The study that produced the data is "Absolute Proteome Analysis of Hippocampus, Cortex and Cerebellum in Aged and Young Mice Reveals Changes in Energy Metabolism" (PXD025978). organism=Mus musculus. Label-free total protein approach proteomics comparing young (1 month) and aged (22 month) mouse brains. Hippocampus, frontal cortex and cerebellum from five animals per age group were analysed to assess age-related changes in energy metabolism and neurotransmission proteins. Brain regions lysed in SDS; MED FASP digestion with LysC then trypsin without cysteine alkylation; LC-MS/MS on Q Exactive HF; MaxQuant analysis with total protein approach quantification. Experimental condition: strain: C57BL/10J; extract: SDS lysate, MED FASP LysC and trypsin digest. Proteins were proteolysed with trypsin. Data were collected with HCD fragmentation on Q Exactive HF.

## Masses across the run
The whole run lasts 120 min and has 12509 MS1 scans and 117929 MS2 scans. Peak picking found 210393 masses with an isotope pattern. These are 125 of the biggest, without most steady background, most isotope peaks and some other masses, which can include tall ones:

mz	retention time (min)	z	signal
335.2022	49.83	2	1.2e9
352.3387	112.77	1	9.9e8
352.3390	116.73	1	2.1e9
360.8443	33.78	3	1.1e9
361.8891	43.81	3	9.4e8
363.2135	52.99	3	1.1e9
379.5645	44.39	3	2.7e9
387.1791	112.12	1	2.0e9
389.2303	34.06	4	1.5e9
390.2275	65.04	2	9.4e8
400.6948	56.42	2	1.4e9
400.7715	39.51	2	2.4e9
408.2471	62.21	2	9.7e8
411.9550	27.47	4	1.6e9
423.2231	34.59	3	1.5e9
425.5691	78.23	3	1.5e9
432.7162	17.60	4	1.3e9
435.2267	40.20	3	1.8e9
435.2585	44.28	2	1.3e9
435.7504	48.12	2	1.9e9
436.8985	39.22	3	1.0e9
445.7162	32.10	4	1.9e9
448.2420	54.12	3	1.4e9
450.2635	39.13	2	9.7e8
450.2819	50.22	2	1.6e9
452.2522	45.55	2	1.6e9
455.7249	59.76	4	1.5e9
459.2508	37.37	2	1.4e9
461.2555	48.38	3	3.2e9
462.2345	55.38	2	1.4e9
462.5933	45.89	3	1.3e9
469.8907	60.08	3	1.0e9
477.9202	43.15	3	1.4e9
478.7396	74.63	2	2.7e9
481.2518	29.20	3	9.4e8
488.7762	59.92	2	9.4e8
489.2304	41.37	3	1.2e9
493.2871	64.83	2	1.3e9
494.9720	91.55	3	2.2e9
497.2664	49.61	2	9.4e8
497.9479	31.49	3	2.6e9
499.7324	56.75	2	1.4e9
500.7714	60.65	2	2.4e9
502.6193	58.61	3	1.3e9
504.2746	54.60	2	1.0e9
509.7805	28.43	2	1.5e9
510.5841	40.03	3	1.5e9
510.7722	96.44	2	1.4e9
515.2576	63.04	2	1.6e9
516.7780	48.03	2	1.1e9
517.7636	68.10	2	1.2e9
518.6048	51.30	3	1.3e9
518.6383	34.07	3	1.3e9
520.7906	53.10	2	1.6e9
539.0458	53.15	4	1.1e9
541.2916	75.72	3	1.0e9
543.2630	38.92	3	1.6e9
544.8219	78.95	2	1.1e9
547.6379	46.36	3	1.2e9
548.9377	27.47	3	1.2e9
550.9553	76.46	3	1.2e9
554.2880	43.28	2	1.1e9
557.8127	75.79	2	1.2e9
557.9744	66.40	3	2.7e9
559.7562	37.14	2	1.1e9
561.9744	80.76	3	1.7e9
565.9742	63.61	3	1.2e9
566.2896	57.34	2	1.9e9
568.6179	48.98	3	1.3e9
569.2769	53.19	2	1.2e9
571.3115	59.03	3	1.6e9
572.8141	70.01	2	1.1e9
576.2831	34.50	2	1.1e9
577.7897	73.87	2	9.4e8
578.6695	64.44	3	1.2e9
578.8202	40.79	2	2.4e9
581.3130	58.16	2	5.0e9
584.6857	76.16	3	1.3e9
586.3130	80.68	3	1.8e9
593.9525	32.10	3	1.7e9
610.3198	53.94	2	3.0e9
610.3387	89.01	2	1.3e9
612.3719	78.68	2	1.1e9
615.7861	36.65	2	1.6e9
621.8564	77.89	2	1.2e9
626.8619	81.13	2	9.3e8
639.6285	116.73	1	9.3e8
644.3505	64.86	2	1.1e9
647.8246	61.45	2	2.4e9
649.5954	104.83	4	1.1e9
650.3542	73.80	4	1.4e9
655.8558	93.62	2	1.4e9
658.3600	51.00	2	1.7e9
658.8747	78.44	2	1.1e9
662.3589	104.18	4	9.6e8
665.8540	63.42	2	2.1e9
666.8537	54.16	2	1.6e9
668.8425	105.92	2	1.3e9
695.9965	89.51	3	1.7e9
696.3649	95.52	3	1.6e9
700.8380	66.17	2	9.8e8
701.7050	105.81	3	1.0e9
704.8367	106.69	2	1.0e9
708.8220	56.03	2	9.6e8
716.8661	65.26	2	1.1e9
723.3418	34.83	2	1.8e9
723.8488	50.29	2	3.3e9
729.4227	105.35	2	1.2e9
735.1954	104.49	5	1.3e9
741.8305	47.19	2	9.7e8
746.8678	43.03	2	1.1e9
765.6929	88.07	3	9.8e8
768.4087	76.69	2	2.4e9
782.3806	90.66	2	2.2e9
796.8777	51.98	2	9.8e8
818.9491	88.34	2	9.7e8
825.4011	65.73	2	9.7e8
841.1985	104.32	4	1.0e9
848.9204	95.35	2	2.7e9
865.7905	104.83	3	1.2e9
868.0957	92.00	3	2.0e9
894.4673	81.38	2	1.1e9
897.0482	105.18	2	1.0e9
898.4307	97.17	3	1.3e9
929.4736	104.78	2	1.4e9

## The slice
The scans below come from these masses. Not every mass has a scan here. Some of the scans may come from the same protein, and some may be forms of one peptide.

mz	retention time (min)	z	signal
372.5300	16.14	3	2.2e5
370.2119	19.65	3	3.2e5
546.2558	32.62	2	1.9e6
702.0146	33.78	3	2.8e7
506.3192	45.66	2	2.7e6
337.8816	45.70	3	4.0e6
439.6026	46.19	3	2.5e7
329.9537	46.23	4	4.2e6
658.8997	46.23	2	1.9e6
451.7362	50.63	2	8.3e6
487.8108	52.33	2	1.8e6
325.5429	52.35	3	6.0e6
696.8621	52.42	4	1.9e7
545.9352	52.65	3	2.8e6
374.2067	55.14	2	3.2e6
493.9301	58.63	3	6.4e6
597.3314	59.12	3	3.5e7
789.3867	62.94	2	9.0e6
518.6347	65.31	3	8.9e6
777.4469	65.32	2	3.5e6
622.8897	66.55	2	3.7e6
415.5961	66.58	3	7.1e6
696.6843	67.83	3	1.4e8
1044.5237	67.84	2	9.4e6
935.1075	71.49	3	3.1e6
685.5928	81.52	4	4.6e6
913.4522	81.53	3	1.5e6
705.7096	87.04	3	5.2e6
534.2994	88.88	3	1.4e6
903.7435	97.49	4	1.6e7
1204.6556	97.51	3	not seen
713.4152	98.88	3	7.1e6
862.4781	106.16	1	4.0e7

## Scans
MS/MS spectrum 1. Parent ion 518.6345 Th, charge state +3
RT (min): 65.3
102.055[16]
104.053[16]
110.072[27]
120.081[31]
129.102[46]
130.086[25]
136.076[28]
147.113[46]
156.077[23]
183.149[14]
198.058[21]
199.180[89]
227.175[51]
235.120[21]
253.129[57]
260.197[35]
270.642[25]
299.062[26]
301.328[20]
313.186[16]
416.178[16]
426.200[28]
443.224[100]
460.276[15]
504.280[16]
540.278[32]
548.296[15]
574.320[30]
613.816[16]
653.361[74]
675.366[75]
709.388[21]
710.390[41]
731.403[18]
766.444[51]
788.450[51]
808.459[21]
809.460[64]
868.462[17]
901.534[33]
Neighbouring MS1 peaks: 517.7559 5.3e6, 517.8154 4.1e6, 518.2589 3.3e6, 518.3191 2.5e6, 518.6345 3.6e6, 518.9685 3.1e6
Best match: KGEQPLLLTNAELK (confidence 0.99)
Protein: Solute carrier family 22 member 23 (Slc22a23, Q3UHH2)
Interpreted peaks:
102.055[16] "imm(E)"
104.053[16] "unassigned"
110.072[27] "unassigned"
120.081[31] "unassigned"
129.102[46] "y1-H2O"
130.086[25] "y1-NH3"
136.076[28] "unassigned"
147.113[46] "y1"
156.077[23] "unassigned"
183.149[14] "unassigned"
198.058[21] "unassigned"
199.180[89] "LL-CO internal"
227.175[51] "LL internal"
235.120[21] "unassigned"
253.129[57] "unassigned"
260.197[35] "y2"
270.642[25] "b5++"
299.062[26] "unassigned"
301.328[20] "unassigned"
313.186[16] "unassigned"
416.178[16] "TNAE internal"
426.200[28] "b4-NH3"
443.224[100] "b4"
460.276[15] "y4"
504.280[16] "unassigned"
540.278[32] "b5"
548.296[15] "unassigned"
574.320[30] "y5"
613.816[16] "unassigned"
653.361[74] "b6"
675.366[75] "y6"
709.388[21] "unassigned"
710.390[41] "unassigned"
731.403[18] "unassigned"
766.444[51] "b7"
788.450[51] "y7"
808.459[21] "unassigned"
809.460[64] "unassigned"
868.462[17] "unassigned"
901.534[33] "y8"

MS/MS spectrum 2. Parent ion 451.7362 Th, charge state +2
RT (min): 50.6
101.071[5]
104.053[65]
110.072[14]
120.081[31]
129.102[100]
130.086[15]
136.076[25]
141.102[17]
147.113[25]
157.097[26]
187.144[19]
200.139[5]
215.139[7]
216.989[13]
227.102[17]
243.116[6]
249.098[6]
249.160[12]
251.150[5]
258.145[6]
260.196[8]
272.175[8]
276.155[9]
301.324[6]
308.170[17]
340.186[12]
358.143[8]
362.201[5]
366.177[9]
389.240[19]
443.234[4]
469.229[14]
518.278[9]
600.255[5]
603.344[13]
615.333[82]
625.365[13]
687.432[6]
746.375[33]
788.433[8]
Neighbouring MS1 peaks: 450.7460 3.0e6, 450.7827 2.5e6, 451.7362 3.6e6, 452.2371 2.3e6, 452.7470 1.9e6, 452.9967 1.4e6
Best match: GVMPELEK (confidence 0.99)
Protein: Solute carrier family 22 member 23 (Slc22a23, Q3UHH2)
Interpreted peaks:
101.071[5] "unassigned"
104.053[65] "imm(M)"
110.072[14] "unassigned"
120.081[31] "unassigned"
129.102[100] "a2"
130.086[15] "y1-NH3"
136.076[25] "unassigned"
141.102[17] "unassigned"
147.113[25] "y1"
157.097[26] "b2"
187.144[19] "unassigned"
200.139[5] "unassigned"
215.139[7] "unassigned"
216.989[13] "unassigned"
227.102[17] "PE internal"
243.116[6] "unassigned"
249.098[6] "unassigned"
249.160[12] "unassigned"
251.150[5] "unassigned"
258.145[6] "y2-H2O"
260.196[8] "unassigned"
272.175[8] "unassigned"
276.155[9] "y2"
301.324[6] "unassigned"
308.170[17] "y5++"
340.186[12] "PEL internal"
358.143[8] "MPE internal"
362.201[5] "unassigned"
366.177[9] "unassigned"
389.240[19] "y3"
443.234[4] "unassigned"
469.229[14] "PELE internal"
518.278[9] "y4"
600.255[5] "unassigned"
603.344[13] "unassigned"
615.333[82] "y5"
625.365[13] "unassigned"
687.432[6] "unassigned"
746.375[33] "y6"
788.433[8] "unassigned"

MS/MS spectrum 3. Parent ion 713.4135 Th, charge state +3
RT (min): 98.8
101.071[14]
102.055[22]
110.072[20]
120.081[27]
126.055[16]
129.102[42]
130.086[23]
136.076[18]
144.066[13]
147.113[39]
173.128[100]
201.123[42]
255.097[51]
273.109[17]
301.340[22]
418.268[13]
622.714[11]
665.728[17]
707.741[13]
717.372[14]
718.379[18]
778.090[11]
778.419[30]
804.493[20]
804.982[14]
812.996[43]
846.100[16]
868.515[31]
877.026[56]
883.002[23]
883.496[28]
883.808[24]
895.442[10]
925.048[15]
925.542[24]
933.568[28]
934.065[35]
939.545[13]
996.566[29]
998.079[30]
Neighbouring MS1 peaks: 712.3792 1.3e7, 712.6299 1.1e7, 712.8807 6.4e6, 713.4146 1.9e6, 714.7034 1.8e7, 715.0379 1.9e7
Best match: (+42.01)-TELQSALLLRRQLAELNK (confidence 0.90)
Protein: Ubiquitin-conjugating enzyme E2 G1 (Ube2g1, P62254)
Interpreted peaks:
101.071[14] "imm(Q)"
102.055[22] "imm(E)"
110.072[20] "unassigned"
120.081[27] "unassigned"
126.055[16] "unassigned"
129.102[42] "y1-H2O"
130.086[23] "y1-NH3"
136.076[18] "unassigned"
144.066[13] "b1"
147.113[39] "y1"
173.128[100] "unassigned"
201.123[42] "unassigned"
255.097[51] "b2-H2O"
273.109[17] "b2"
301.340[22] "unassigned"
418.268[13] "unassigned"
622.714[11] "y16+++"
665.728[17] "y17+++"
707.741[13] "precursor-NH3+++"
717.372[14] "unassigned"
718.379[18] "unassigned"
778.090[11] "unassigned"
778.419[30] "unassigned"
804.493[20] "unassigned"
804.982[14] "unassigned"
812.996[43] "y14++"
846.100[16] "unassigned"
868.515[31] "y15-NH3++"
877.026[56] "y15++"
883.002[23] "b15++"
883.496[28] "b15++ 13C"
883.808[24] "unassigned"
895.442[10] "unassigned"
925.048[15] "y16-NH3++"
925.542[24] "y16-NH3++ 13C"
933.568[28] "y16++"
934.065[35] "y16++ 13C"
939.545[13] "b16++"
996.566[29] "b17++"
998.079[30] "unassigned"

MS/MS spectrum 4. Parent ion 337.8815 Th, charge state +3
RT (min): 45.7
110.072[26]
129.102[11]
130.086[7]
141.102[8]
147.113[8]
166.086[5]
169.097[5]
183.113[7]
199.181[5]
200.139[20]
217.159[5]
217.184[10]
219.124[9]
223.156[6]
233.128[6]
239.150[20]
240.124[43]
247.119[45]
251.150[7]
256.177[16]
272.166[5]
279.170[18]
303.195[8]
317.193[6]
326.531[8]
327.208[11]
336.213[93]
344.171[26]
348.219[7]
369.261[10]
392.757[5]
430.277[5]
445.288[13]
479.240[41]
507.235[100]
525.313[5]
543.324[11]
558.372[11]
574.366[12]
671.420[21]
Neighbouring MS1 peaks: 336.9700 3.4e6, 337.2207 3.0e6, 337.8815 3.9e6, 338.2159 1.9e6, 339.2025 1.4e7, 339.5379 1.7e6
Best match: NLIPLRASK (confidence 0.99)
Protein: Junctophilin-3 (Jph3, Q9ET77)
Interpreted peaks:
110.072[26] "unassigned"
129.102[11] "y1-H2O"
130.086[7] "y1-NH3"
141.102[8] "unassigned"
147.113[8] "y1"
166.086[5] "unassigned"
169.097[5] "unassigned"
183.113[7] "unassigned"
199.181[5] "unassigned"
200.139[20] "a2"
217.159[5] "unassigned"
217.184[10] "unassigned"
219.124[9] "unassigned"
223.156[6] "unassigned"
233.128[6] "unassigned"
239.150[20] "unassigned"
240.124[43] "unassigned"
247.119[45] "unassigned"
251.150[7] "unassigned"
256.177[16] "unassigned"
272.166[5] "unassigned"
279.170[18] "y5-NH3++"
303.195[8] "unassigned"
317.193[6] "unassigned"
326.531[8] "unassigned"
327.208[11] "y6-H2O++"
336.213[93] "y6++"
344.171[26] "unassigned"
348.219[7] "unassigned"
369.261[10] "unassigned"
392.757[5] "y7++"
430.277[5] "unassigned"
445.288[13] "unassigned"
479.240[41] "unassigned"
507.235[100] "unassigned"
525.313[5] "PLRAS internal"
543.324[11] "unassigned"
558.372[11] "unassigned"
574.366[12] "y5"
671.420[21] "y6"

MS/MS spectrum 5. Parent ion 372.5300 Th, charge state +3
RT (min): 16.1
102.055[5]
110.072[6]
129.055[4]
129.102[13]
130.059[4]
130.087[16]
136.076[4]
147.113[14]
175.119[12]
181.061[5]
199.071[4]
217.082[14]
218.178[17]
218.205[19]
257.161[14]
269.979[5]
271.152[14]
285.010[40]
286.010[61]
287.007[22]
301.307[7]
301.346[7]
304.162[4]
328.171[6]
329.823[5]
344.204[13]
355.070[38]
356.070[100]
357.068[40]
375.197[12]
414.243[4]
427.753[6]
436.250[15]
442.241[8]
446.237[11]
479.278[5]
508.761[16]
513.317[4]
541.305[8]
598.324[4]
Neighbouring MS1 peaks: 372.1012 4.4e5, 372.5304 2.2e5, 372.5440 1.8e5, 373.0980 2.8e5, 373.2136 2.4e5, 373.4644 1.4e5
Best match: VDRAVEAAER (confidence 0.90)
Protein: Junctophilin-3 (Jph3, Q9ET77)
Interpreted peaks:
102.055[5] "imm(E)"
110.072[6] "unassigned"
129.055[4] "unassigned"
129.102[13] "unassigned"
130.059[4] "unassigned"
130.087[16] "unassigned"
136.076[4] "unassigned"
147.113[14] "unassigned"
175.119[12] "y1"
181.061[5] "unassigned"
199.071[4] "unassigned"
217.082[14] "unassigned"
218.178[17] "unassigned"
218.205[19] "unassigned"
257.161[14] "unassigned"
269.979[5] "unassigned"
271.152[14] "unassigned"
285.010[40] "unassigned"
286.010[61] "unassigned"
287.007[22] "unassigned"
301.307[7] "unassigned"
301.346[7] "unassigned"
304.162[4] "y2"
328.171[6] "unassigned"
329.823[5] "unassigned"
344.204[13] "unassigned"
355.070[38] "unassigned"
356.070[100] "unassigned"
357.068[40] "unassigned"
375.197[12] "y3"
414.243[4] "a4"
427.753[6] "unassigned"
436.250[15] "unassigned"
442.241[8] "b4"
446.237[11] "y4"
479.278[5] "unassigned"
508.761[16] "y9++"
513.317[4] "a5"
541.305[8] "b5"
598.324[4] "unassigned"

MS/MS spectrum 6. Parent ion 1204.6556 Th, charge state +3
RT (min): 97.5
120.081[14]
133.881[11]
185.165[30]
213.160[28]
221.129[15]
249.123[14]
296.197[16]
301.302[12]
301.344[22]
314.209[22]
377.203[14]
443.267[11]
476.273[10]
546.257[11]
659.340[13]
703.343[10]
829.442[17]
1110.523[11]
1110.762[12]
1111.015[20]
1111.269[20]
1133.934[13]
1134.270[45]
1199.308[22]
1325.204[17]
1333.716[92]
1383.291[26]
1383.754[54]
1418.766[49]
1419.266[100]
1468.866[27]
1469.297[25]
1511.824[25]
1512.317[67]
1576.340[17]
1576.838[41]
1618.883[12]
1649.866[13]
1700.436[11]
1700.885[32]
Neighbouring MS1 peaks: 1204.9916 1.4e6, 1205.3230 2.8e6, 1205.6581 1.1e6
Best match: LVTFESVAVPLQQGAEQQRRQPVFISQVVTEK (confidence 0.90)
Protein: Protein transport protein Sec31A (Sec31a, Q3UPL0)
Interpreted peaks:
120.081[14] "imm(F)"
133.881[11] "unassigned"
185.165[30] "a2"
213.160[28] "b2"
221.129[15] "unassigned"
249.123[14] "unassigned"
296.197[16] "b3-H2O"
301.302[12] "unassigned"
301.344[22] "unassigned"
314.209[22] "b3"
377.203[14] "y3"
443.267[11] "b4-H2O"
476.273[10] "y4"
546.257[11] "unassigned"
659.340[13] "b6-H2O"
703.343[10] "unassigned"
829.442[17] "b8-H2O"
1110.523[11] "unassigned"
1110.762[12] "unassigned"
1111.015[20] "unassigned"
1111.269[20] "unassigned"
1133.934[13] "y30+++"
1134.270[45] "y30+++ 13C"
1199.308[22] "unassigned"
1325.204[17] "y23-NH3++"
1333.716[92] "y23++"
1383.291[26] "unassigned"
1383.754[54] "unassigned"
1418.766[49] "y25++"
1419.266[100] "y25++ 13C"
1468.866[27] "unassigned"
1469.297[25] "unassigned"
1511.824[25] "y27++"
1512.317[67] "y27++ 13C"
1576.340[17] "y28++"
1576.838[41] "y28++ 13C"
1618.883[12] "unassigned"
1649.866[13] "y29++"
1700.436[11] "y30++"
1700.885[32] "unassigned"

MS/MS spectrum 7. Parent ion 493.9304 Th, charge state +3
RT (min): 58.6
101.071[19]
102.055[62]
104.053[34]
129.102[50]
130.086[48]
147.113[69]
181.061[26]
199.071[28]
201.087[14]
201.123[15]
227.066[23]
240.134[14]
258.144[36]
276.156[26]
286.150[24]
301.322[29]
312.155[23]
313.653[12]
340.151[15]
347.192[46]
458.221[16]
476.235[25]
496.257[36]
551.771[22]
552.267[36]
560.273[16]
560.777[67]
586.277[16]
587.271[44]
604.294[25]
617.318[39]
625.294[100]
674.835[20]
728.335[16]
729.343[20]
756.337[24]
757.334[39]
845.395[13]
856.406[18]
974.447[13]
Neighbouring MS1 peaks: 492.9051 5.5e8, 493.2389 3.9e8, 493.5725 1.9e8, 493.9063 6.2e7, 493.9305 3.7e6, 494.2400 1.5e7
Best match: none found

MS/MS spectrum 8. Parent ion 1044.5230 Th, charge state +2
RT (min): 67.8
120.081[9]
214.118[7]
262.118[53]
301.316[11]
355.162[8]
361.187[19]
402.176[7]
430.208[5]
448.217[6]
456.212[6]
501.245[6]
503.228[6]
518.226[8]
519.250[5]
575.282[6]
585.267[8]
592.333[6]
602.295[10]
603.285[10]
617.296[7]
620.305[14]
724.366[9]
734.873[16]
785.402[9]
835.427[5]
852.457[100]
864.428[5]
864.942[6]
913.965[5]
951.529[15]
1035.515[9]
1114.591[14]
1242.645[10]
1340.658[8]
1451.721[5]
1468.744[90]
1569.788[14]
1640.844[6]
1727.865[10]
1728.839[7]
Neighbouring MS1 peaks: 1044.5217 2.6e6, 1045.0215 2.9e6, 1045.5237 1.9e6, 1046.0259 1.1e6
Best match: FNVSATPEQYVPYSTTRK (confidence 0.99)
Protein: NADH dehydrogenase [ubiquinone] 1 alpha subcomplex subunit 12 (Ndufa12, Q7TMF3)
Interpreted peaks:
120.081[9] "imm(F)"
214.118[7] "NV internal"
262.118[53] "b2"
301.316[11] "unassigned"
355.162[8] "PEQ internal"
361.187[19] "b3"
402.176[7] "unassigned"
430.208[5] "b4-H2O"
448.217[6] "b4"
456.212[6] "TPEQ internal"
501.245[6] "b5-H2O"
503.228[6] "unassigned"
518.226[8] "PEQY internal"
519.250[5] "b5"
575.282[6] "unassigned"
585.267[8] "unassigned"
592.333[6] "y5"
602.295[10] "b6-H2O"
603.285[10] "b6-NH3"
617.296[7] "PEQYV internal"
620.305[14] "b6"
724.366[9] "unassigned"
734.873[16] "y12++"
785.402[9] "y13++"
835.427[5] "y7-NH3"
852.457[100] "y7"
864.428[5] "y15++"
864.942[6] "unassigned"
913.965[5] "y16++"
951.529[15] "y8"
1035.515[9] "precursor-H2O++"
1114.591[14] "y9"
1242.645[10] "y10"
1340.658[8] "unassigned"
1451.721[5] "y12-NH3"
1468.744[90] "y12"
1569.788[14] "y13"
1640.844[6] "y14"
1727.865[10] "y15"
1728.839[7] "unassigned"

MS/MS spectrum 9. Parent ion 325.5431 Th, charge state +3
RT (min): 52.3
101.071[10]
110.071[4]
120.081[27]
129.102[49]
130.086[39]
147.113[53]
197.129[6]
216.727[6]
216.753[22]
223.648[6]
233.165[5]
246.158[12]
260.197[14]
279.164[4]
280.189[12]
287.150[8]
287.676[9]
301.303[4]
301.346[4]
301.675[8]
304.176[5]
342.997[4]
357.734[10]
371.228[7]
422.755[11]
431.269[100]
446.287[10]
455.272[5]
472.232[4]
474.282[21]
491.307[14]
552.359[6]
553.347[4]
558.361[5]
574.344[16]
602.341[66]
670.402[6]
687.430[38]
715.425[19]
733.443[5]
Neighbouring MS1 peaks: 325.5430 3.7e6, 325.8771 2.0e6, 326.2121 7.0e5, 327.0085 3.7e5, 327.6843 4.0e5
Best match: LFRGLQIK (confidence 0.98)
Protein: Selenoprotein F (Selenof, Q9ERR7)
Interpreted peaks:
101.071[10] "imm(Q)"
110.071[4] "unassigned"
120.081[27] "imm(F)"
129.102[49] "y1-H2O"
130.086[39] "y1-NH3"
147.113[53] "y1"
197.129[6] "unassigned"
216.727[6] "unassigned"
216.753[22] "unassigned"
223.648[6] "unassigned"
233.165[5] "a2"
246.158[12] "unassigned"
260.197[14] "y2"
279.164[4] "unassigned"
280.189[12] "unassigned"
287.150[8] "unassigned"
287.676[9] "unassigned"
301.303[4] "unassigned"
301.346[4] "unassigned"
301.675[8] "unassigned"
304.176[5] "FR internal"
342.997[4] "unassigned"
357.734[10] "y6++"
371.228[7] "y3-NH3"
422.755[11] "y7-NH3++"
431.269[100] "y7++"
446.287[10] "a4"
455.272[5] "RGLQ internal"
472.232[4] "unassigned"
474.282[21] "b4"
491.307[14] "unassigned"
552.359[6] "unassigned"
553.347[4] "unassigned"
558.361[5] "y5"
574.344[16] "unassigned"
602.341[66] "unassigned"
670.402[6] "unassigned"
687.430[38] "a6"
715.425[19] "b6"
733.443[5] "unassigned"

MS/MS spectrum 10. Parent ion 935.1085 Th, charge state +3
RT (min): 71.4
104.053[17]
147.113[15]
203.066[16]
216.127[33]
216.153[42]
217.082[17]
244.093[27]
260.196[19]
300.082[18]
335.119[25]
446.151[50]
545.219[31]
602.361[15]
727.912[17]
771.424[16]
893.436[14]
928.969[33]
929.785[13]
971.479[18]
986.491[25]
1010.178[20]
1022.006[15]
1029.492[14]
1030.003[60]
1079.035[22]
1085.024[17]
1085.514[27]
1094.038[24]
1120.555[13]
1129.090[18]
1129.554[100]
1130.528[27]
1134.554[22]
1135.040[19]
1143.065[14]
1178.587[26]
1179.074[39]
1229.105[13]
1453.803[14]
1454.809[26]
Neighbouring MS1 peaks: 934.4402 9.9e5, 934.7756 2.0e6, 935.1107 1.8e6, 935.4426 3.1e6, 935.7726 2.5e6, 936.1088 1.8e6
Best match: DSDQVAQSDGEESPAAEEQ(+0.98)LLGERIK selected as M+1 (confidence 0.75) / DSDQVAQ(+0.98)SDGEESPAAEEQLLGERIK selected as M+1 (confidence 0.05) / DSDQVAQSDGEESPAAEEQLLGERIK selected as M+2 (confidence 0.05)
The 1 Da shift has two readings: isotope or deamidation.
Protein: Protein transport protein Sec31A (Sec31a, Q3UPL0)
Interpreted peaks, assuming the first:
104.053[17] "unassigned"
147.113[15] "y1"
203.066[16] "b2"
216.127[33] "unassigned"
216.153[42] "unassigned"
217.082[17] "ES internal"
244.093[27] "DQ internal"
260.196[19] "y2"
300.082[18] "b3-H2O"
335.119[25] "unassigned"
446.151[50] "b4"
545.219[31] "b5"
602.361[15] "y5"
727.912[17] "unassigned"
771.424[16] "y14++"
893.436[14] "unassigned"
928.969[33] "y17++"
929.785[13] "unassigned"
971.479[18] "unassigned"
986.491[25] "y18++"
1010.178[20] "unassigned"
1022.006[15] "unassigned"
1029.492[14] "unassigned"
1030.003[60] "y19++"
1079.035[22] "unassigned"
1085.024[17] "y20-H2O++"
1085.514[27] "y20-NH3++"
1094.038[24] "y20++"
1120.555[13] "y21-H2O++"
1129.090[18] "unassigned"
1129.554[100] "y21++"
1130.528[27] "unassigned"
1134.554[22] "unassigned"
1135.040[19] "unassigned"
1143.065[14] "unassigned"
1178.587[26] "unassigned"
1179.074[39] "y22++"
1229.105[13] "unassigned"
1453.803[14] "unassigned"
1454.809[26] "y13"

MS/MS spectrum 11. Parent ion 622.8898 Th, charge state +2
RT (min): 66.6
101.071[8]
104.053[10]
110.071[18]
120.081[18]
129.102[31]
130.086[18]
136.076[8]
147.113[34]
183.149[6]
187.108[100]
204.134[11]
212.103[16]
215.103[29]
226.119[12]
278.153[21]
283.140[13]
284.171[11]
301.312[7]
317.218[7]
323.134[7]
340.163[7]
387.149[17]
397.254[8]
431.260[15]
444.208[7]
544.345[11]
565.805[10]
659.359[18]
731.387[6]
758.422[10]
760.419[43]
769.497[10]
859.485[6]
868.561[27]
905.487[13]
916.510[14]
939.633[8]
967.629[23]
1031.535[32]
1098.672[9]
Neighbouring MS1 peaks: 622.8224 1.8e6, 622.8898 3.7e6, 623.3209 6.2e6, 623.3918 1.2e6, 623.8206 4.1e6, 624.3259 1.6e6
Best match: ITRLITAVVMK (confidence 0.90)
Protein: Protein transport protein Sec31A (Sec31a, Q3UPL0)
Interpreted peaks:
101.071[8] "unassigned"
104.053[10] "imm(M)"
110.071[18] "unassigned"
120.081[18] "unassigned"
129.102[31] "y1-H2O"
130.086[18] "y1-NH3"
136.076[8] "unassigned"
147.113[34] "y1"
183.149[6] "unassigned"
187.108[100] "unassigned"
204.134[11] "unassigned"
212.103[16] "unassigned"
215.103[29] "unassigned"
226.119[12] "unassigned"
278.153[21] "y2"
283.140[13] "unassigned"
284.171[11] "unassigned"
301.312[7] "unassigned"
317.218[7] "unassigned"
323.134[7] "unassigned"
340.163[7] "unassigned"
387.149[17] "unassigned"
397.254[8] "unassigned"
431.260[15] "unassigned"
444.208[7] "unassigned"
544.345[11] "unassigned"
565.805[10] "unassigned"
659.359[18] "unassigned"
731.387[6] "unassigned"
758.422[10] "unassigned"
760.419[43] "unassigned"
769.497[10] "b7"
859.485[6] "unassigned"
868.561[27] "b8"
905.487[13] "unassigned"
916.510[14] "unassigned"
939.633[8] "a9"
967.629[23] "b9"
1031.535[32] "unassigned"
1098.672[9] "b10"

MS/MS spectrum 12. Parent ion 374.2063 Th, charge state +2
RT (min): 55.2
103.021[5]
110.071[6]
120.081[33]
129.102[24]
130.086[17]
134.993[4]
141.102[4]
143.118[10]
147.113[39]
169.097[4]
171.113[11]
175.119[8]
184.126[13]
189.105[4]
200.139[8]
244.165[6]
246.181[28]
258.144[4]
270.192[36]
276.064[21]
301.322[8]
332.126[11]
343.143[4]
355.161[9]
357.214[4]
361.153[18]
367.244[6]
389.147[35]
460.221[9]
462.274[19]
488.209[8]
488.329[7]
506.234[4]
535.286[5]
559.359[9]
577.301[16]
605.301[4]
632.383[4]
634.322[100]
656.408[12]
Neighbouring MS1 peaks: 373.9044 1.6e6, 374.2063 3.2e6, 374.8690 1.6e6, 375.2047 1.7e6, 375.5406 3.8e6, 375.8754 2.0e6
Best match: LGDAMLK (confidence 0.99)
Protein: F-box only protein 40 (Fbxo40, P62932)
Interpreted peaks:
103.021[5] "unassigned"
110.071[6] "unassigned"
120.081[33] "unassigned"
129.102[24] "y1-H2O"
130.086[17] "y1-NH3"
134.993[4] "unassigned"
141.102[4] "unassigned"
143.118[10] "a2"
147.113[39] "y1"
169.097[4] "unassigned"
171.113[11] "b2"
175.119[8] "unassigned"
184.126[13] "unassigned"
189.105[4] "unassigned"
200.139[8] "unassigned"
244.165[6] "unassigned"
246.181[28] "unassigned"
258.144[4] "a3"
270.192[36] "unassigned"
276.064[21] "unassigned"
301.322[8] "unassigned"
332.126[11] "unassigned"
343.143[4] "unassigned"
355.161[9] "unassigned"
357.214[4] "unassigned"
361.153[18] "unassigned"
367.244[6] "unassigned"
389.147[35] "unassigned"
460.221[9] "unassigned"
462.274[19] "y4"
488.209[8] "unassigned"
488.329[7] "unassigned"
506.234[4] "unassigned"
535.286[5] "unassigned"
559.359[9] "unassigned"
577.301[16] "y5"
605.301[4] "unassigned"
632.383[4] "unassigned"
634.322[100] "y6"
656.408[12] "unassigned"

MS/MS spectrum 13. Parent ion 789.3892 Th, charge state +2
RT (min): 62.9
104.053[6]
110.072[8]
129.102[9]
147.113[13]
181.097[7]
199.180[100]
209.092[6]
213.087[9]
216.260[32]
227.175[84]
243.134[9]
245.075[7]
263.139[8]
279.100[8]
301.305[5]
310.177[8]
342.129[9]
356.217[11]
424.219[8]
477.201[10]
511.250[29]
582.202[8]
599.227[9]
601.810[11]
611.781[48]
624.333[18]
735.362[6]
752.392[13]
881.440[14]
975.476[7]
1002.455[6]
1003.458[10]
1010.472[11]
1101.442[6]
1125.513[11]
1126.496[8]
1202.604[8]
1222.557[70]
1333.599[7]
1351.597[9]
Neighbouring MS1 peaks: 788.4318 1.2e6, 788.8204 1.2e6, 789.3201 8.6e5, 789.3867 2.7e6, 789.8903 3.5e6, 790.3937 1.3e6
Best match: LLEPDEEQLSNYK (confidence 0.99)
Protein: Junctophilin-3 (Jph3, Q9ET77)
Interpreted peaks:
104.053[6] "unassigned"
110.072[8] "unassigned"
129.102[9] "y1-H2O"
147.113[13] "y1"
181.097[7] "unassigned"
199.180[100] "a2"
209.092[6] "unassigned"
213.087[9] "PD internal"
216.260[32] "unassigned"
227.175[84] "b2"
243.134[9] "LE internal"
245.075[7] "DE internal"
263.139[8] "unassigned"
279.100[8] "unassigned"
301.305[5] "unassigned"
310.177[8] "y2"
342.129[9] "EPD internal"
356.217[11] "b3"
424.219[8] "y3"
477.201[10] "unassigned"
511.250[29] "y4"
582.202[8] "unassigned"
599.227[9] "PDEEQ internal"
601.810[11] "unassigned"
611.781[48] "y10++"
624.333[18] "y5"
735.362[6] "y6-NH3"
752.392[13] "y6"
881.440[14] "y7"
975.476[7] "unassigned"
1002.455[6] "unassigned"
1003.458[10] "unassigned"
1010.472[11] "y8"
1101.442[6] "unassigned"
1125.513[11] "y9"
1126.496[8] "unassigned"
1202.604[8] "unassigned"
1222.557[70] "y10"
1333.599[7] "y11-H2O"
1351.597[9] "y11"

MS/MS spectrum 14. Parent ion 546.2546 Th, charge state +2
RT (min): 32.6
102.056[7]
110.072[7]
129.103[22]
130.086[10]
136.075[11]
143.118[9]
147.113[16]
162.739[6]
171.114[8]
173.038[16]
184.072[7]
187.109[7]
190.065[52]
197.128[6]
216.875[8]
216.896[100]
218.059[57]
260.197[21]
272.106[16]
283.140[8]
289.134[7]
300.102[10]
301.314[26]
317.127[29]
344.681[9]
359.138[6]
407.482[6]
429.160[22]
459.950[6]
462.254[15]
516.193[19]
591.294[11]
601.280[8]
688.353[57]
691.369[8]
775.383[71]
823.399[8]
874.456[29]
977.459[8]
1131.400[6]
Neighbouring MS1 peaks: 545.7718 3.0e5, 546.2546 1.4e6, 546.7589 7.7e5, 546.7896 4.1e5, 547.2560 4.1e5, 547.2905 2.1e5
Best match: NCVSPESDIK (confidence 0.99)
Protein: Solute carrier family 22 member 23 (Slc22a23, Q3UHH2)
Interpreted peaks:
102.056[7] "imm(E)"
110.072[7] "unassigned"
129.103[22] "y1-H2O"
130.086[10] "y1-NH3"
136.075[11] "unassigned"
143.118[9] "unassigned"
147.113[16] "y1"
162.739[6] "unassigned"
171.114[8] "unassigned"
173.038[16] "unassigned"
184.072[7] "unassigned"
187.109[7] "VS internal"
190.065[52] "a2"
197.128[6] "unassigned"
216.875[8] "unassigned"
216.896[100] "unassigned"
218.059[57] "b2"
260.197[21] "y2"
272.106[16] "unassigned"
283.140[8] "unassigned"
289.134[7] "a3"
300.102[10] "b3-NH3"
301.314[26] "unassigned"
317.127[29] "b3"
344.681[9] "y6++"
359.138[6] "unassigned"
407.482[6] "unassigned"
429.160[22] "PESD internal"
459.950[6] "unassigned"
462.254[15] "y4"
516.193[19] "unassigned"
591.294[11] "y5"
601.280[8] "unassigned"
688.353[57] "y6"
691.369[8] "unassigned"
775.383[71] "y7"
823.399[8] "unassigned"
874.456[29] "y8"
977.459[8] "y9"
1131.400[6] "unassigned"

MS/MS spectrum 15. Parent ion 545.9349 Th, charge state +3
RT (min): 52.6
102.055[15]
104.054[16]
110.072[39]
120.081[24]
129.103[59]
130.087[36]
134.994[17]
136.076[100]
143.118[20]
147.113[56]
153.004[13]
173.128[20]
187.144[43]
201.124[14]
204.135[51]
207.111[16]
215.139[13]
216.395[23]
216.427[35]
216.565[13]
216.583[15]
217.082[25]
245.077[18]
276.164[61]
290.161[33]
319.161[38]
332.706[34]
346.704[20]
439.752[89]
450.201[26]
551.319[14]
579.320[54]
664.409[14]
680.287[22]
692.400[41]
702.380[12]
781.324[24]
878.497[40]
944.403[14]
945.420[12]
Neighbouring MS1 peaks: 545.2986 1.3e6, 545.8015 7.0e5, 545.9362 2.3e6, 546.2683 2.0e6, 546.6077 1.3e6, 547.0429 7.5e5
Best match: HRWVIYTTEMN(+0.98)GK (confidence 0.99)
Protein: NADH dehydrogenase [ubiquinone] 1 alpha subcomplex subunit 12 (Ndufa12, Q7TMF3)
Interpreted peaks:
102.055[15] "imm(E)"
104.054[16] "imm(M)"
110.072[39] "imm(H)"
120.081[24] "unassigned"
129.103[59] "y1-H2O"
130.087[36] "y1-NH3"
134.994[17] "unassigned"
136.076[100] "imm(Y)"
143.118[20] "unassigned"
147.113[56] "y1"
153.004[13] "unassigned"
173.128[20] "unassigned"
187.144[43] "unassigned"
201.124[14] "unassigned"
204.135[51] "y2"
207.111[16] "unassigned"
215.139[13] "unassigned"
216.395[23] "unassigned"
216.427[35] "unassigned"
216.565[13] "unassigned"
216.583[15] "unassigned"
217.082[25] "unassigned"
245.077[18] "unassigned"
276.164[61] "unassigned"
290.161[33] "b4++"
319.161[38] "y3"
332.706[34] "unassigned"
346.704[20] "b5++"
439.752[89] "unassigned"
450.201[26] "y4"
551.319[14] "a4"
579.320[54] "b4"
664.409[14] "a5"
680.287[22] "y6"
692.400[41] "b5"
702.380[12] "unassigned"
781.324[24] "unassigned"
878.497[40] "unassigned"
944.403[14] "y8"
945.420[12] "unassigned"

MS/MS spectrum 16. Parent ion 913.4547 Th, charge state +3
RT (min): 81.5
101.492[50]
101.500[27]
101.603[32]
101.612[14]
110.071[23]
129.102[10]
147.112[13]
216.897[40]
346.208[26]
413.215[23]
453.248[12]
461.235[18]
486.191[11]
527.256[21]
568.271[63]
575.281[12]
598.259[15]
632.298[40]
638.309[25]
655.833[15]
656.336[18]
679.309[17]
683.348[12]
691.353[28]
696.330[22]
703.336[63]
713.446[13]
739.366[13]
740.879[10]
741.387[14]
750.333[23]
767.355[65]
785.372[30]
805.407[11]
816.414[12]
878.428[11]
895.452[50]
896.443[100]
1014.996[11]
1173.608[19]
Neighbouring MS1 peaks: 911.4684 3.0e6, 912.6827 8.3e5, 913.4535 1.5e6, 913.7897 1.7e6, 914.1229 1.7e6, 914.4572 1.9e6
Best match: DFLNRSAQLQHAVQSQGFIGYCQK (confidence 0.90)
Protein: Protein transport protein Sec31A (Sec31a, Q3UPL0)
Interpreted peaks:
101.492[50] "unassigned"
101.500[27] "unassigned"
101.603[32] "unassigned"
101.612[14] "unassigned"
110.071[23] "imm(H)"
129.102[10] "y1-H2O"
147.112[13] "y1"
216.897[40] "unassigned"
346.208[26] "unassigned"
413.215[23] "unassigned"
453.248[12] "unassigned"
461.235[18] "unassigned"
486.191[11] "unassigned"
527.256[21] "unassigned"
568.271[63] "unassigned"
575.281[12] "unassigned"
598.259[15] "y5"
632.298[40] "unassigned"
638.309[25] "unassigned"
655.833[15] "b11++"
656.336[18] "b11++ 13C"
679.309[17] "unassigned"
683.348[12] "unassigned"
691.353[28] "b12++"
696.330[22] "unassigned"
703.336[63] "unassigned"
713.446[13] "unassigned"
739.366[13] "unassigned"
740.879[10] "b13++"
741.387[14] "b13++ 13C"
750.333[23] "unassigned"
767.355[65] "unassigned"
785.372[30] "unassigned"
805.407[11] "unassigned"
816.414[12] "unassigned"
878.428[11] "unassigned"
895.452[50] "y16-NH3++"
896.443[100] "unassigned"
1014.996[11] "unassigned"
1173.608[19] "b10"

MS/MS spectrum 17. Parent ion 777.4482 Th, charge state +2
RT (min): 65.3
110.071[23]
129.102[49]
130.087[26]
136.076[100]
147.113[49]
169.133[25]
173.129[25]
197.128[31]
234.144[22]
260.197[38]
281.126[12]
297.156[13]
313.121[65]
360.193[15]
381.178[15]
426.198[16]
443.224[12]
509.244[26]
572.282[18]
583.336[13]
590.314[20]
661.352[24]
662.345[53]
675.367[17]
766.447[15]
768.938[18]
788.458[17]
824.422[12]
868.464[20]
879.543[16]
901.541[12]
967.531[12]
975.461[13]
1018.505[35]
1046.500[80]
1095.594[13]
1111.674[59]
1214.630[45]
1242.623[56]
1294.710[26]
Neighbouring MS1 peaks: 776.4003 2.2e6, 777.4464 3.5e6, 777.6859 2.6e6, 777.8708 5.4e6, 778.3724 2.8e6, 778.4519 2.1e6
The same neutral mass as scan 1, in a different charge state and at about the same time. Shared peaks include that scan's b4, b7, y1, y2, y6, y7 and y8.
Best match: KGEQPLLLTNAELK (confidence 0.99)
Protein: Solute carrier family 22 member 23 (Slc22a23, Q3UHH2)
Interpreted peaks:
110.071[23] "unassigned"
129.102[49] "y1-H2O"
130.087[26] "y1-NH3"
136.076[100] "unassigned"
147.113[49] "y1"
169.133[25] "unassigned"
173.129[25] "unassigned"
197.128[31] "unassigned"
234.144[22] "unassigned"
260.197[38] "y2"
281.126[12] "unassigned"
297.156[13] "b3-H2O"
313.121[65] "unassigned"
360.193[15] "unassigned"
381.178[15] "unassigned"
426.198[16] "b4-NH3"
443.224[12] "b4"
509.244[26] "unassigned"
572.282[18] "unassigned"
583.336[13] "b11++"
590.314[20] "unassigned"
661.352[24] "unassigned"
662.345[53] "unassigned"
675.367[17] "y6"
766.447[15] "b7"
768.938[18] "precursor-NH3++"
788.458[17] "y7"
824.422[12] "unassigned"
868.464[20] "unassigned"
879.543[16] "b8"
901.541[12] "y8"
967.531[12] "unassigned"
975.461[13] "unassigned"
1018.505[35] "unassigned"
1046.500[80] "unassigned"
1095.594[13] "unassigned"
1111.674[59] "y10"
1214.630[45] "unassigned"
1242.623[56] "unassigned"
1294.710[26] "b12"

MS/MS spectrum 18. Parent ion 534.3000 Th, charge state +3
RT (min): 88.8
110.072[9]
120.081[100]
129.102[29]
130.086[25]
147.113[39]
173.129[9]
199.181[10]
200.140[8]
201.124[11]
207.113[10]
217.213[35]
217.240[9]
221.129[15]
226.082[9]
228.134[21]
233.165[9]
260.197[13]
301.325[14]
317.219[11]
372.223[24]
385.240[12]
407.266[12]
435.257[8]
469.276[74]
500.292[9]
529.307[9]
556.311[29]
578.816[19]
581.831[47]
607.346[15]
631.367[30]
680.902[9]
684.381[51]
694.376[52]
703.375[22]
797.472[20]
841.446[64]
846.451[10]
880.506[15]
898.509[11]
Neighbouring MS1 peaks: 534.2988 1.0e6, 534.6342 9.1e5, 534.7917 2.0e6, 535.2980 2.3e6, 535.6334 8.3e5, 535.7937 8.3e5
Best match: LLRWDLTFSPPQK (confidence 0.99)
Protein: Junctophilin-3 (Jph3, Q9ET77)
Interpreted peaks:
110.072[9] "unassigned"
120.081[100] "imm(F)"
129.102[29] "y1-H2O"
130.086[25] "y1-NH3"
147.113[39] "y1"
173.129[9] "unassigned"
199.181[10] "a2"
200.140[8] "unassigned"
201.124[11] "unassigned"
207.113[10] "unassigned"
217.213[35] "unassigned"
217.240[9] "unassigned"
221.129[15] "unassigned"
226.082[9] "unassigned"
228.134[21] "unassigned"
233.165[9] "unassigned"
260.197[13] "unassigned"
301.325[14] "unassigned"
317.219[11] "unassigned"
372.223[24] "y3"
385.240[12] "unassigned"
407.266[12] "unassigned"
435.257[8] "unassigned"
469.276[74] "y4"
500.292[9] "unassigned"
529.307[9] "unassigned"
556.311[29] "y5"
578.816[19] "unassigned"
581.831[47] "unassigned"
607.346[15] "unassigned"
631.367[30] "unassigned"
680.902[9] "unassigned"
684.381[51] "b5"
694.376[52] "unassigned"
703.375[22] "y6"
797.472[20] "b6"
841.446[64] "unassigned"
846.451[10] "unassigned"
880.506[15] "b7-H2O"
898.509[11] "b7"

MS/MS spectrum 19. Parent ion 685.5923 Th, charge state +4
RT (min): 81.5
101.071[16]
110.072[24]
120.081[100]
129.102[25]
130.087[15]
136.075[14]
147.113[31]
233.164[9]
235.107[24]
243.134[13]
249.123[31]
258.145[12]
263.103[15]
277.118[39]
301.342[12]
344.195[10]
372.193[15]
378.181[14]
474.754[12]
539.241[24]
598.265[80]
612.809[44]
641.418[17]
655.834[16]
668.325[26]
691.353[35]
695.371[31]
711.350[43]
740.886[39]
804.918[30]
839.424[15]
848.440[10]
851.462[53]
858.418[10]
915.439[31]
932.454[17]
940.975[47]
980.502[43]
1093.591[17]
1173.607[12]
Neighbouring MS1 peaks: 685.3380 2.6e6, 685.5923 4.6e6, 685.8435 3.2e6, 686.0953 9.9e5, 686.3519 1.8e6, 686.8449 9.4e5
Best match: DFLNRSAQLQHAVQSQGFIGYCQK selected as M+1 (confidence 0.99)
Protein: Protein transport protein Sec31A (Sec31a, Q3UPL0)
Interpreted peaks:
101.071[16] "imm(Q)"
110.072[24] "imm(H)"
120.081[100] "imm(F)"
129.102[25] "y1-H2O"
130.087[15] "y1-NH3"
136.075[14] "imm(Y)"
147.113[31] "y1"
233.164[9] "unassigned"
235.107[24] "a2"
243.134[13] "unassigned"
249.123[31] "unassigned"
258.145[12] "y2-NH3"
263.103[15] "b2"
277.118[39] "unassigned"
301.342[12] "unassigned"
344.195[10] "unassigned"
372.193[15] "unassigned"
378.181[14] "y3"
474.754[12] "unassigned"
539.241[24] "unassigned"
598.265[80] "y5"
612.809[44] "unassigned"
641.418[17] "unassigned"
655.834[16] "b11++"
668.325[26] "unassigned"
691.353[35] "b12++"
695.371[31] "unassigned"
711.350[43] "y6"
740.886[39] "b13++"
804.918[30] "b14++"
839.424[15] "b15-H2O++"
848.440[10] "b15++"
851.462[53] "unassigned"
858.418[10] "y7"
915.439[31] "y8"
932.454[17] "b8"
940.975[47] "b17++"
980.502[43] "unassigned"
1093.591[17] "unassigned"
1173.607[12] "b10"

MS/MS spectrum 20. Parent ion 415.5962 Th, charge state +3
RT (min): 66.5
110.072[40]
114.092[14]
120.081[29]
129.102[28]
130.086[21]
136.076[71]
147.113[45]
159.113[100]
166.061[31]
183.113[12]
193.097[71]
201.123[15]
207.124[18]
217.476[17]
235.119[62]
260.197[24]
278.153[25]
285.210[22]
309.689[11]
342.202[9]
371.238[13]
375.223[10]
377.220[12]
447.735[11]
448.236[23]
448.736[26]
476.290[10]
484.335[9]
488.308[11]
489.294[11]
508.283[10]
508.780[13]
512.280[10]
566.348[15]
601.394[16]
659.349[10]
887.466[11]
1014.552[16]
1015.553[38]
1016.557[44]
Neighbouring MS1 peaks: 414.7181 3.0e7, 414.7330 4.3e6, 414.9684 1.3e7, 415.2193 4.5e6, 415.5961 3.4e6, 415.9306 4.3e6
Best match: ITRLITAVVMK (confidence 0.90)
Protein: Protein transport protein Sec31A (Sec31a, Q3UPL0)
Interpreted peaks:
110.072[40] "unassigned"
114.092[14] "unassigned"
120.081[29] "unassigned"
129.102[28] "y1-H2O"
130.086[21] "y1-NH3"
136.076[71] "unassigned"
147.113[45] "y1"
159.113[100] "unassigned"
166.061[31] "unassigned"
183.113[12] "unassigned"
193.097[71] "unassigned"
201.123[15] "unassigned"
207.124[18] "unassigned"
217.476[17] "unassigned"
235.119[62] "unassigned"
260.197[24] "unassigned"
278.153[25] "y2"
285.210[22] "unassigned"
309.689[11] "unassigned"
342.202[9] "unassigned"
371.238[13] "b3"
375.223[10] "unassigned"
377.220[12] "y3"
447.735[11] "unassigned"
448.236[23] "unassigned"
448.736[26] "unassigned"
476.290[10] "y4"
484.335[9] "unassigned"
488.308[11] "unassigned"
489.294[11] "unassigned"
508.283[10] "unassigned"
508.780[13] "unassigned"
512.280[10] "unassigned"
566.348[15] "y10++"
601.394[16] "unassigned"
659.349[10] "unassigned"
887.466[11] "unassigned"
1014.552[16] "unassigned"
1015.553[38] "unassigned"
1016.557[44] "unassigned"

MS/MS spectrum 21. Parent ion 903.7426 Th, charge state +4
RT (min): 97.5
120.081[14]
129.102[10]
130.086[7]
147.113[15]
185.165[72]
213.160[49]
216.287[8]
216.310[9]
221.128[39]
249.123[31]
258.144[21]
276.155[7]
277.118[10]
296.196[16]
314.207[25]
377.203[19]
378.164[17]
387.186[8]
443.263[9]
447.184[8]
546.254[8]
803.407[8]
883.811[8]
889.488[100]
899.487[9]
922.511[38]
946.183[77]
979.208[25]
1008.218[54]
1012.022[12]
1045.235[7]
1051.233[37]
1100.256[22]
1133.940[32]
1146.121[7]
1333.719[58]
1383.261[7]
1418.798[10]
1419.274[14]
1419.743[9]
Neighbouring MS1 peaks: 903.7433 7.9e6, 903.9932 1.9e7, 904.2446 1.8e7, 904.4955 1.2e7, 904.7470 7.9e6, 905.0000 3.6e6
Same neutral mass as scan 6, in a different charge state and at about the same time. Shared peaks include scan 6's b2, b3, y3, y23++ and y30+++.
Best match: LVTFESVAVPLQQGAEQQRRQPVFISQVVTEK (confidence 0.90)
Protein: Protein transport protein Sec31A (Sec31a, Q3UPL0)
Interpreted peaks:
120.081[14] "imm(F)"
129.102[10] "y1-H2O"
130.086[7] "y1-NH3"
147.113[15] "y1"
185.165[72] "a2"
213.160[49] "b2"
216.287[8] "unassigned"
216.310[9] "unassigned"
221.128[39] "TF-CO internal"
249.123[31] "TF internal"
258.144[21] "y2-H2O"
276.155[7] "y2"
277.118[10] "FE internal"
296.196[16] "b3-H2O"
314.207[25] "b3"
377.203[19] "y3"
378.164[17] "TFE internal"
387.186[8] "ESVA internal"
443.263[9] "b4-H2O"
447.184[8] "unassigned"
546.254[8] "unassigned"
803.407[8] "unassigned"
883.811[8] "unassigned"
889.488[100] "y23+++"
899.487[9] "precursor-NH3++++"
922.511[38] "y24+++"
946.183[77] "y25+++"
979.208[25] "y26+++"
1008.218[54] "y27+++"
1012.022[12] "unassigned"
1045.235[7] "unassigned"
1051.233[37] "y28+++"
1100.256[22] "y29+++"
1133.940[32] "y30+++"
1146.121[7] "unassigned"
1333.719[58] "y23++"
1383.261[7] "y24++"
1418.798[10] "unassigned"
1419.274[14] "unassigned"
1419.743[9] "unassigned"

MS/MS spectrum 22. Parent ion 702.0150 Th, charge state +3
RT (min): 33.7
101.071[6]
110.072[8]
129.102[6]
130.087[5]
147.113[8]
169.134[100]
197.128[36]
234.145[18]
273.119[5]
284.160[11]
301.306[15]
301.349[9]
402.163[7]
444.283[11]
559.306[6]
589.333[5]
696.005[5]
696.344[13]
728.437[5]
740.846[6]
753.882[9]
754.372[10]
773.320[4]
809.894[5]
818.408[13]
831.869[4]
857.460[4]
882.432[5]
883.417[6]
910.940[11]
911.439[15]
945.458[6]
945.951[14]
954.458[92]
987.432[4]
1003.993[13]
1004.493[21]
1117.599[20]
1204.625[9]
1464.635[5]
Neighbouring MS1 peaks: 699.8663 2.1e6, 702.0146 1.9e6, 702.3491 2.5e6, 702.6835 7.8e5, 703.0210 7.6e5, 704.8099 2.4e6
Best match: PVSGQESSQSPYERQPLSK (confidence 0.99)
Protein: Protein transport protein Sec31A (Sec31a, Q3UPL0)
Interpreted peaks:
101.071[6] "imm(Q)"
110.072[8] "unassigned"
129.102[6] "y1-H2O"
130.087[5] "y1-NH3"
147.113[8] "y1"
169.134[100] "a2"
197.128[36] "b2"
234.145[18] "y2"
273.119[5] "SGQ internal"
284.160[11] "b3"
301.306[15] "unassigned"
301.349[9] "unassigned"
402.163[7] "SGQE internal"
444.283[11] "y4"
559.306[6] "y9++"
589.333[5] "unassigned"
696.005[5] "precursor-H2O+++"
696.344[13] "precursor-NH3+++"
728.437[5] "y6"
740.846[6] "unassigned"
753.882[9] "y13++"
754.372[10] "unassigned"
773.320[4] "unassigned"
809.894[5] "y14-NH3++"
818.408[13] "y14++"
831.869[4] "unassigned"
857.460[4] "unassigned"
882.432[5] "y15++"
883.417[6] "unassigned"
910.940[11] "y16++"
911.439[15] "y16++ 13C"
945.458[6] "y17-H2O++"
945.951[14] "y17-NH3++"
954.458[92] "y17++"
987.432[4] "b10"
1003.993[13] "y18++"
1004.493[21] "y18++ 13C"
1117.599[20] "y9"
1204.625[9] "y10"
1464.635[5] "unassigned"

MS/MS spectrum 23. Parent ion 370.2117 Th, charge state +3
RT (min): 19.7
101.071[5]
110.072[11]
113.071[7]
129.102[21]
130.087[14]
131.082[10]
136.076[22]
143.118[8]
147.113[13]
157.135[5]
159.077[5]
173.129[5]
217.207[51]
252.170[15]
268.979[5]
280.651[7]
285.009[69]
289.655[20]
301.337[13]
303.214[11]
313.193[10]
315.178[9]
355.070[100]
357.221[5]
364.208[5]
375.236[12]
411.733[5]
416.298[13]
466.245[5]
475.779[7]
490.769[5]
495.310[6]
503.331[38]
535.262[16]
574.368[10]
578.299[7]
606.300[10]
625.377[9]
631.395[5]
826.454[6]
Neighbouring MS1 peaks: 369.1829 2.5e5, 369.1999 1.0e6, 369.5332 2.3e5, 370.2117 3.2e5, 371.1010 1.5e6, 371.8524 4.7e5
Best match: (+42.01)-MFTLATRVK (confidence 0.25)
Protein: Secreted protein (Gm10861, Q3UFD9), if the peptide is right
Interpreted peaks:
101.071[5] "unassigned"
110.072[11] "unassigned"
113.071[7] "unassigned"
129.102[21] "y1-H2O"
130.087[14] "y1-NH3"
131.082[10] "unassigned"
136.076[22] "unassigned"
143.118[8] "unassigned"
147.113[13] "y1"
157.135[5] "unassigned"
159.077[5] "unassigned"
173.129[5] "unassigned"
217.207[51] "unassigned"
252.170[15] "y4++"
268.979[5] "unassigned"
280.651[7] "unassigned"
285.009[69] "unassigned"
289.655[20] "unassigned"
301.337[13] "unassigned"
303.214[11] "unassigned"
313.193[10] "unassigned"
315.178[9] "unassigned"
355.070[100] "unassigned"
357.221[5] "unassigned"
364.208[5] "precursor-H2O+++"
375.236[12] "unassigned"
411.733[5] "unassigned"
416.298[13] "unassigned"
466.245[5] "unassigned"
475.779[7] "unassigned"
490.769[5] "unassigned"
495.310[6] "unassigned"
503.331[38] "y4"
535.262[16] "b4"
574.368[10] "y5"
578.299[7] "a5"
606.300[10] "b5"
625.377[9] "unassigned"
631.395[5] "unassigned"
826.454[6] "unassigned"

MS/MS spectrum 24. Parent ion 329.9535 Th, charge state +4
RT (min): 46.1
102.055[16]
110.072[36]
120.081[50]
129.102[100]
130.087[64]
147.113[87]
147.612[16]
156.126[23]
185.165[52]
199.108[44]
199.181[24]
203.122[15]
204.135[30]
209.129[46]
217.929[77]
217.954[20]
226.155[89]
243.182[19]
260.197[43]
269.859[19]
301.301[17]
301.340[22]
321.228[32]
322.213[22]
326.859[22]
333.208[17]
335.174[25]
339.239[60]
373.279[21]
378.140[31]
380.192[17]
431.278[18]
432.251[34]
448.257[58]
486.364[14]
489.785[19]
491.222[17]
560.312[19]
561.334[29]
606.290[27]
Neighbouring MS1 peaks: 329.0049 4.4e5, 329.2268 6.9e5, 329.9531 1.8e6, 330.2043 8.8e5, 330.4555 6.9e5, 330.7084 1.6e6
Best match: KPIPEEHLILK (confidence 0.99)
Protein: Protein transport protein Sec31A (Sec31a, Q3UPL0)
Interpreted peaks:
102.055[16] "imm(E)"
110.072[36] "imm(H)"
120.081[50] "unassigned"
129.102[100] "y1-H2O"
130.087[64] "y1-NH3"
147.113[87] "y1"
147.612[16] "unassigned"
156.126[23] "unassigned"
185.165[52] "unassigned"
199.108[44] "unassigned"
199.181[24] "unassigned"
203.122[15] "unassigned"
204.135[30] "unassigned"
209.129[46] "b2-NH3"
217.929[77] "unassigned"
217.954[20] "unassigned"
226.155[89] "b2"
243.182[19] "unassigned"
260.197[43] "y2"
269.859[19] "unassigned"
301.301[17] "unassigned"
301.340[22] "unassigned"
321.228[32] "b3-H2O"
322.213[22] "b3-NH3"
326.859[22] "y8+++"
333.208[17] "unassigned"
335.174[25] "unassigned"
339.239[60] "b3"
373.279[21] "y3"
378.140[31] "unassigned"
380.192[17] "EHL internal"
431.278[18] "unassigned"
432.251[34] "y7-H2O++"
448.257[58] "unassigned"
486.364[14] "y4"
489.785[19] "y8++"
491.222[17] "unassigned"
560.312[19] "unassigned"
561.334[29] "unassigned"
606.290[27] "PEEHL internal"

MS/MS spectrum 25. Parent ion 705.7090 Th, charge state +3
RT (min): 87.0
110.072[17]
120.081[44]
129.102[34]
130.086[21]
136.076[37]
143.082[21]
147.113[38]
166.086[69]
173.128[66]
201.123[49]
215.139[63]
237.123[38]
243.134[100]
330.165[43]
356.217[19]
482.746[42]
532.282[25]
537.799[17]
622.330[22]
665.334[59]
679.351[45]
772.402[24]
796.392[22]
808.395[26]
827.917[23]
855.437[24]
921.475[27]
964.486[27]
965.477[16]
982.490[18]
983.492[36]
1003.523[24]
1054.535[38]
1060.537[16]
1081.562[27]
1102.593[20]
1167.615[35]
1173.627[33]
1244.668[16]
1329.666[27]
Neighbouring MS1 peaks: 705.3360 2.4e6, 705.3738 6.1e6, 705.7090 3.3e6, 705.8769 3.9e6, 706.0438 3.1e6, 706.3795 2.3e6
Best match: SLEIQTLPTALDRVEGEDK selected as M+1 (confidence 0.85)
Protein: Chromodomain-helicase-DNA-binding protein 5 (Chd5, A2A8L1)
Interpreted peaks:
110.072[17] "unassigned"
120.081[44] "unassigned"
129.102[34] "y1-H2O"
130.086[21] "y1-NH3"
136.076[37] "unassigned"
143.082[21] "unassigned"
147.113[38] "y1"
166.086[69] "unassigned"
173.128[66] "a2"
201.123[49] "b2"
215.139[63] "unassigned"
237.123[38] "unassigned"
243.134[100] "unassigned"
330.165[43] "b3"
356.217[19] "LEI internal"
482.746[42] "unassigned"
532.282[25] "unassigned"
537.799[17] "unassigned"
622.330[22] "unassigned"
665.334[59] "y12++"
679.351[45] "unassigned"
772.402[24] "y14++"
796.392[22] "unassigned"
808.395[26] "unassigned"
827.917[23] "y15-NH3++"
855.437[24] "unassigned"
921.475[27] "unassigned"
964.486[27] "unassigned"
965.477[16] "unassigned"
982.490[18] "unassigned"
983.492[36] "unassigned"
1003.523[24] "unassigned"
1054.535[38] "unassigned"
1060.537[16] "y9"
1081.562[27] "unassigned"
1102.593[20] "unassigned"
1167.615[35] "unassigned"
1173.627[33] "unassigned"
1244.668[16] "unassigned"
1329.666[27] "y12"

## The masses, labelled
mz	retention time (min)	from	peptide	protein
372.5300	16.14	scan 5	VDRAVEAAER	Jph3
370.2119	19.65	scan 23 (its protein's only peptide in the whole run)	(+42.01)-MFTLATRVK (only a guess)	Secreted protein (Q3UFD9), if the peptide is right (rests on one peptide)
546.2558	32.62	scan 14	NCVSPESDIK	Slc22a23
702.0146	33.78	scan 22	PVSGQESSQSPYERQPLSK	Sec31a
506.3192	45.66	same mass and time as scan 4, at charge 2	NLIPLRASK	Jph3
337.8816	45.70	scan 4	NLIPLRASK	Jph3
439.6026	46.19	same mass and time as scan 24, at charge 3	KPIPEEHLILK	Sec31a
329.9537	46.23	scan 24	KPIPEEHLILK	Sec31a
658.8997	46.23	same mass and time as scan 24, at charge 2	KPIPEEHLILK	Sec31a
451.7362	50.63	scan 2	GVMPELEK	Slc22a23
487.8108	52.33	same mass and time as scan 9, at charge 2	LFRGLQIK	Selenof
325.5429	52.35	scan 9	LFRGLQIK	Selenof
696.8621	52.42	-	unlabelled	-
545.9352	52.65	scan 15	HRWVIYTTEMN(+0.98)GK	Ndufa12
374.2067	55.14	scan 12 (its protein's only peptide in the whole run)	LGDAMLK	Fbxo40 (rests on one peptide)
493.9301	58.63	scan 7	unlabelled	-
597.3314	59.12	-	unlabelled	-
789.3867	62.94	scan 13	LLEPDEEQLSNYK	Jph3
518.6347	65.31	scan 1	KGEQPLLLTNAELK	Slc22a23
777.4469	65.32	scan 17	KGEQPLLLTNAELK	Slc22a23
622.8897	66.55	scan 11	ITRLITAVVMK	Sec31a
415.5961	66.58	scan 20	ITRLITAVVMK	Sec31a
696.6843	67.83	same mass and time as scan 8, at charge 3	FNVSATPEQYVPYSTTRK	Ndufa12
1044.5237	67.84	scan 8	FNVSATPEQYVPYSTTRK	Ndufa12
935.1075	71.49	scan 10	DSDQVAQSDGEESPAAEEQ(+0.98)LLGERIK selected as M+1 (uncertain)	Sec31a
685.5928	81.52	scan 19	DFLNRSAQLQHAVQSQGFIGYCQK selected as M+1	Sec31a
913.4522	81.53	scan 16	DFLNRSAQLQHAVQSQGFIGYCQK	Sec31a
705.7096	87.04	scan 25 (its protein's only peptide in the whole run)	SLEIQTLPTALDRVEGEDK selected as M+1	Chd5 (rests on one peptide)
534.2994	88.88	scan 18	LLRWDLTFSPPQK	Jph3
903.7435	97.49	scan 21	LVTFESVAVPLQQGAEQQRRQPVFISQVVTEK	Sec31a
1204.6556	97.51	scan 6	LVTFESVAVPLQQGAEQQRRQPVFISQVVTEK	Sec31a
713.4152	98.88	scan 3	(+42.01)-TELQSALLLRRQLAELNK	Ube2g1
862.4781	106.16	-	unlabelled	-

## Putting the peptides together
- Scans 1, 2, 14 and 17: 3 peptides of Solute carrier family 22 member 23 (Slc22a23, Q3UHH2). These scans cover residues 385-402 and 649-662 of its 689 residues.
- Scans 4, 5, 13 and 18: 4 peptides of Junctophilin-3 (Jph3, Q9ET77). These scans cover residues 350-358, 363-372, 600-612 and 686-698 of its 744 residues.
- Scans 6, 10, 11, 16, 19, 20, 21, 22 and 24: 6 peptides of Protein transport protein Sec31A (Sec31a, Q3UPL0). These scans cover residues 404-459, 519-544, 624-634, 792-810 and 1120-1130 of its 1230 residues.
- Scans 8 and 15: 2 peptides of NADH dehydrogenase [ubiquinone] 1 alpha subcomplex subunit 12 (Ndufa12, Q7TMF3). These scans cover residues 59-71 and 115-132 of its 145 residues.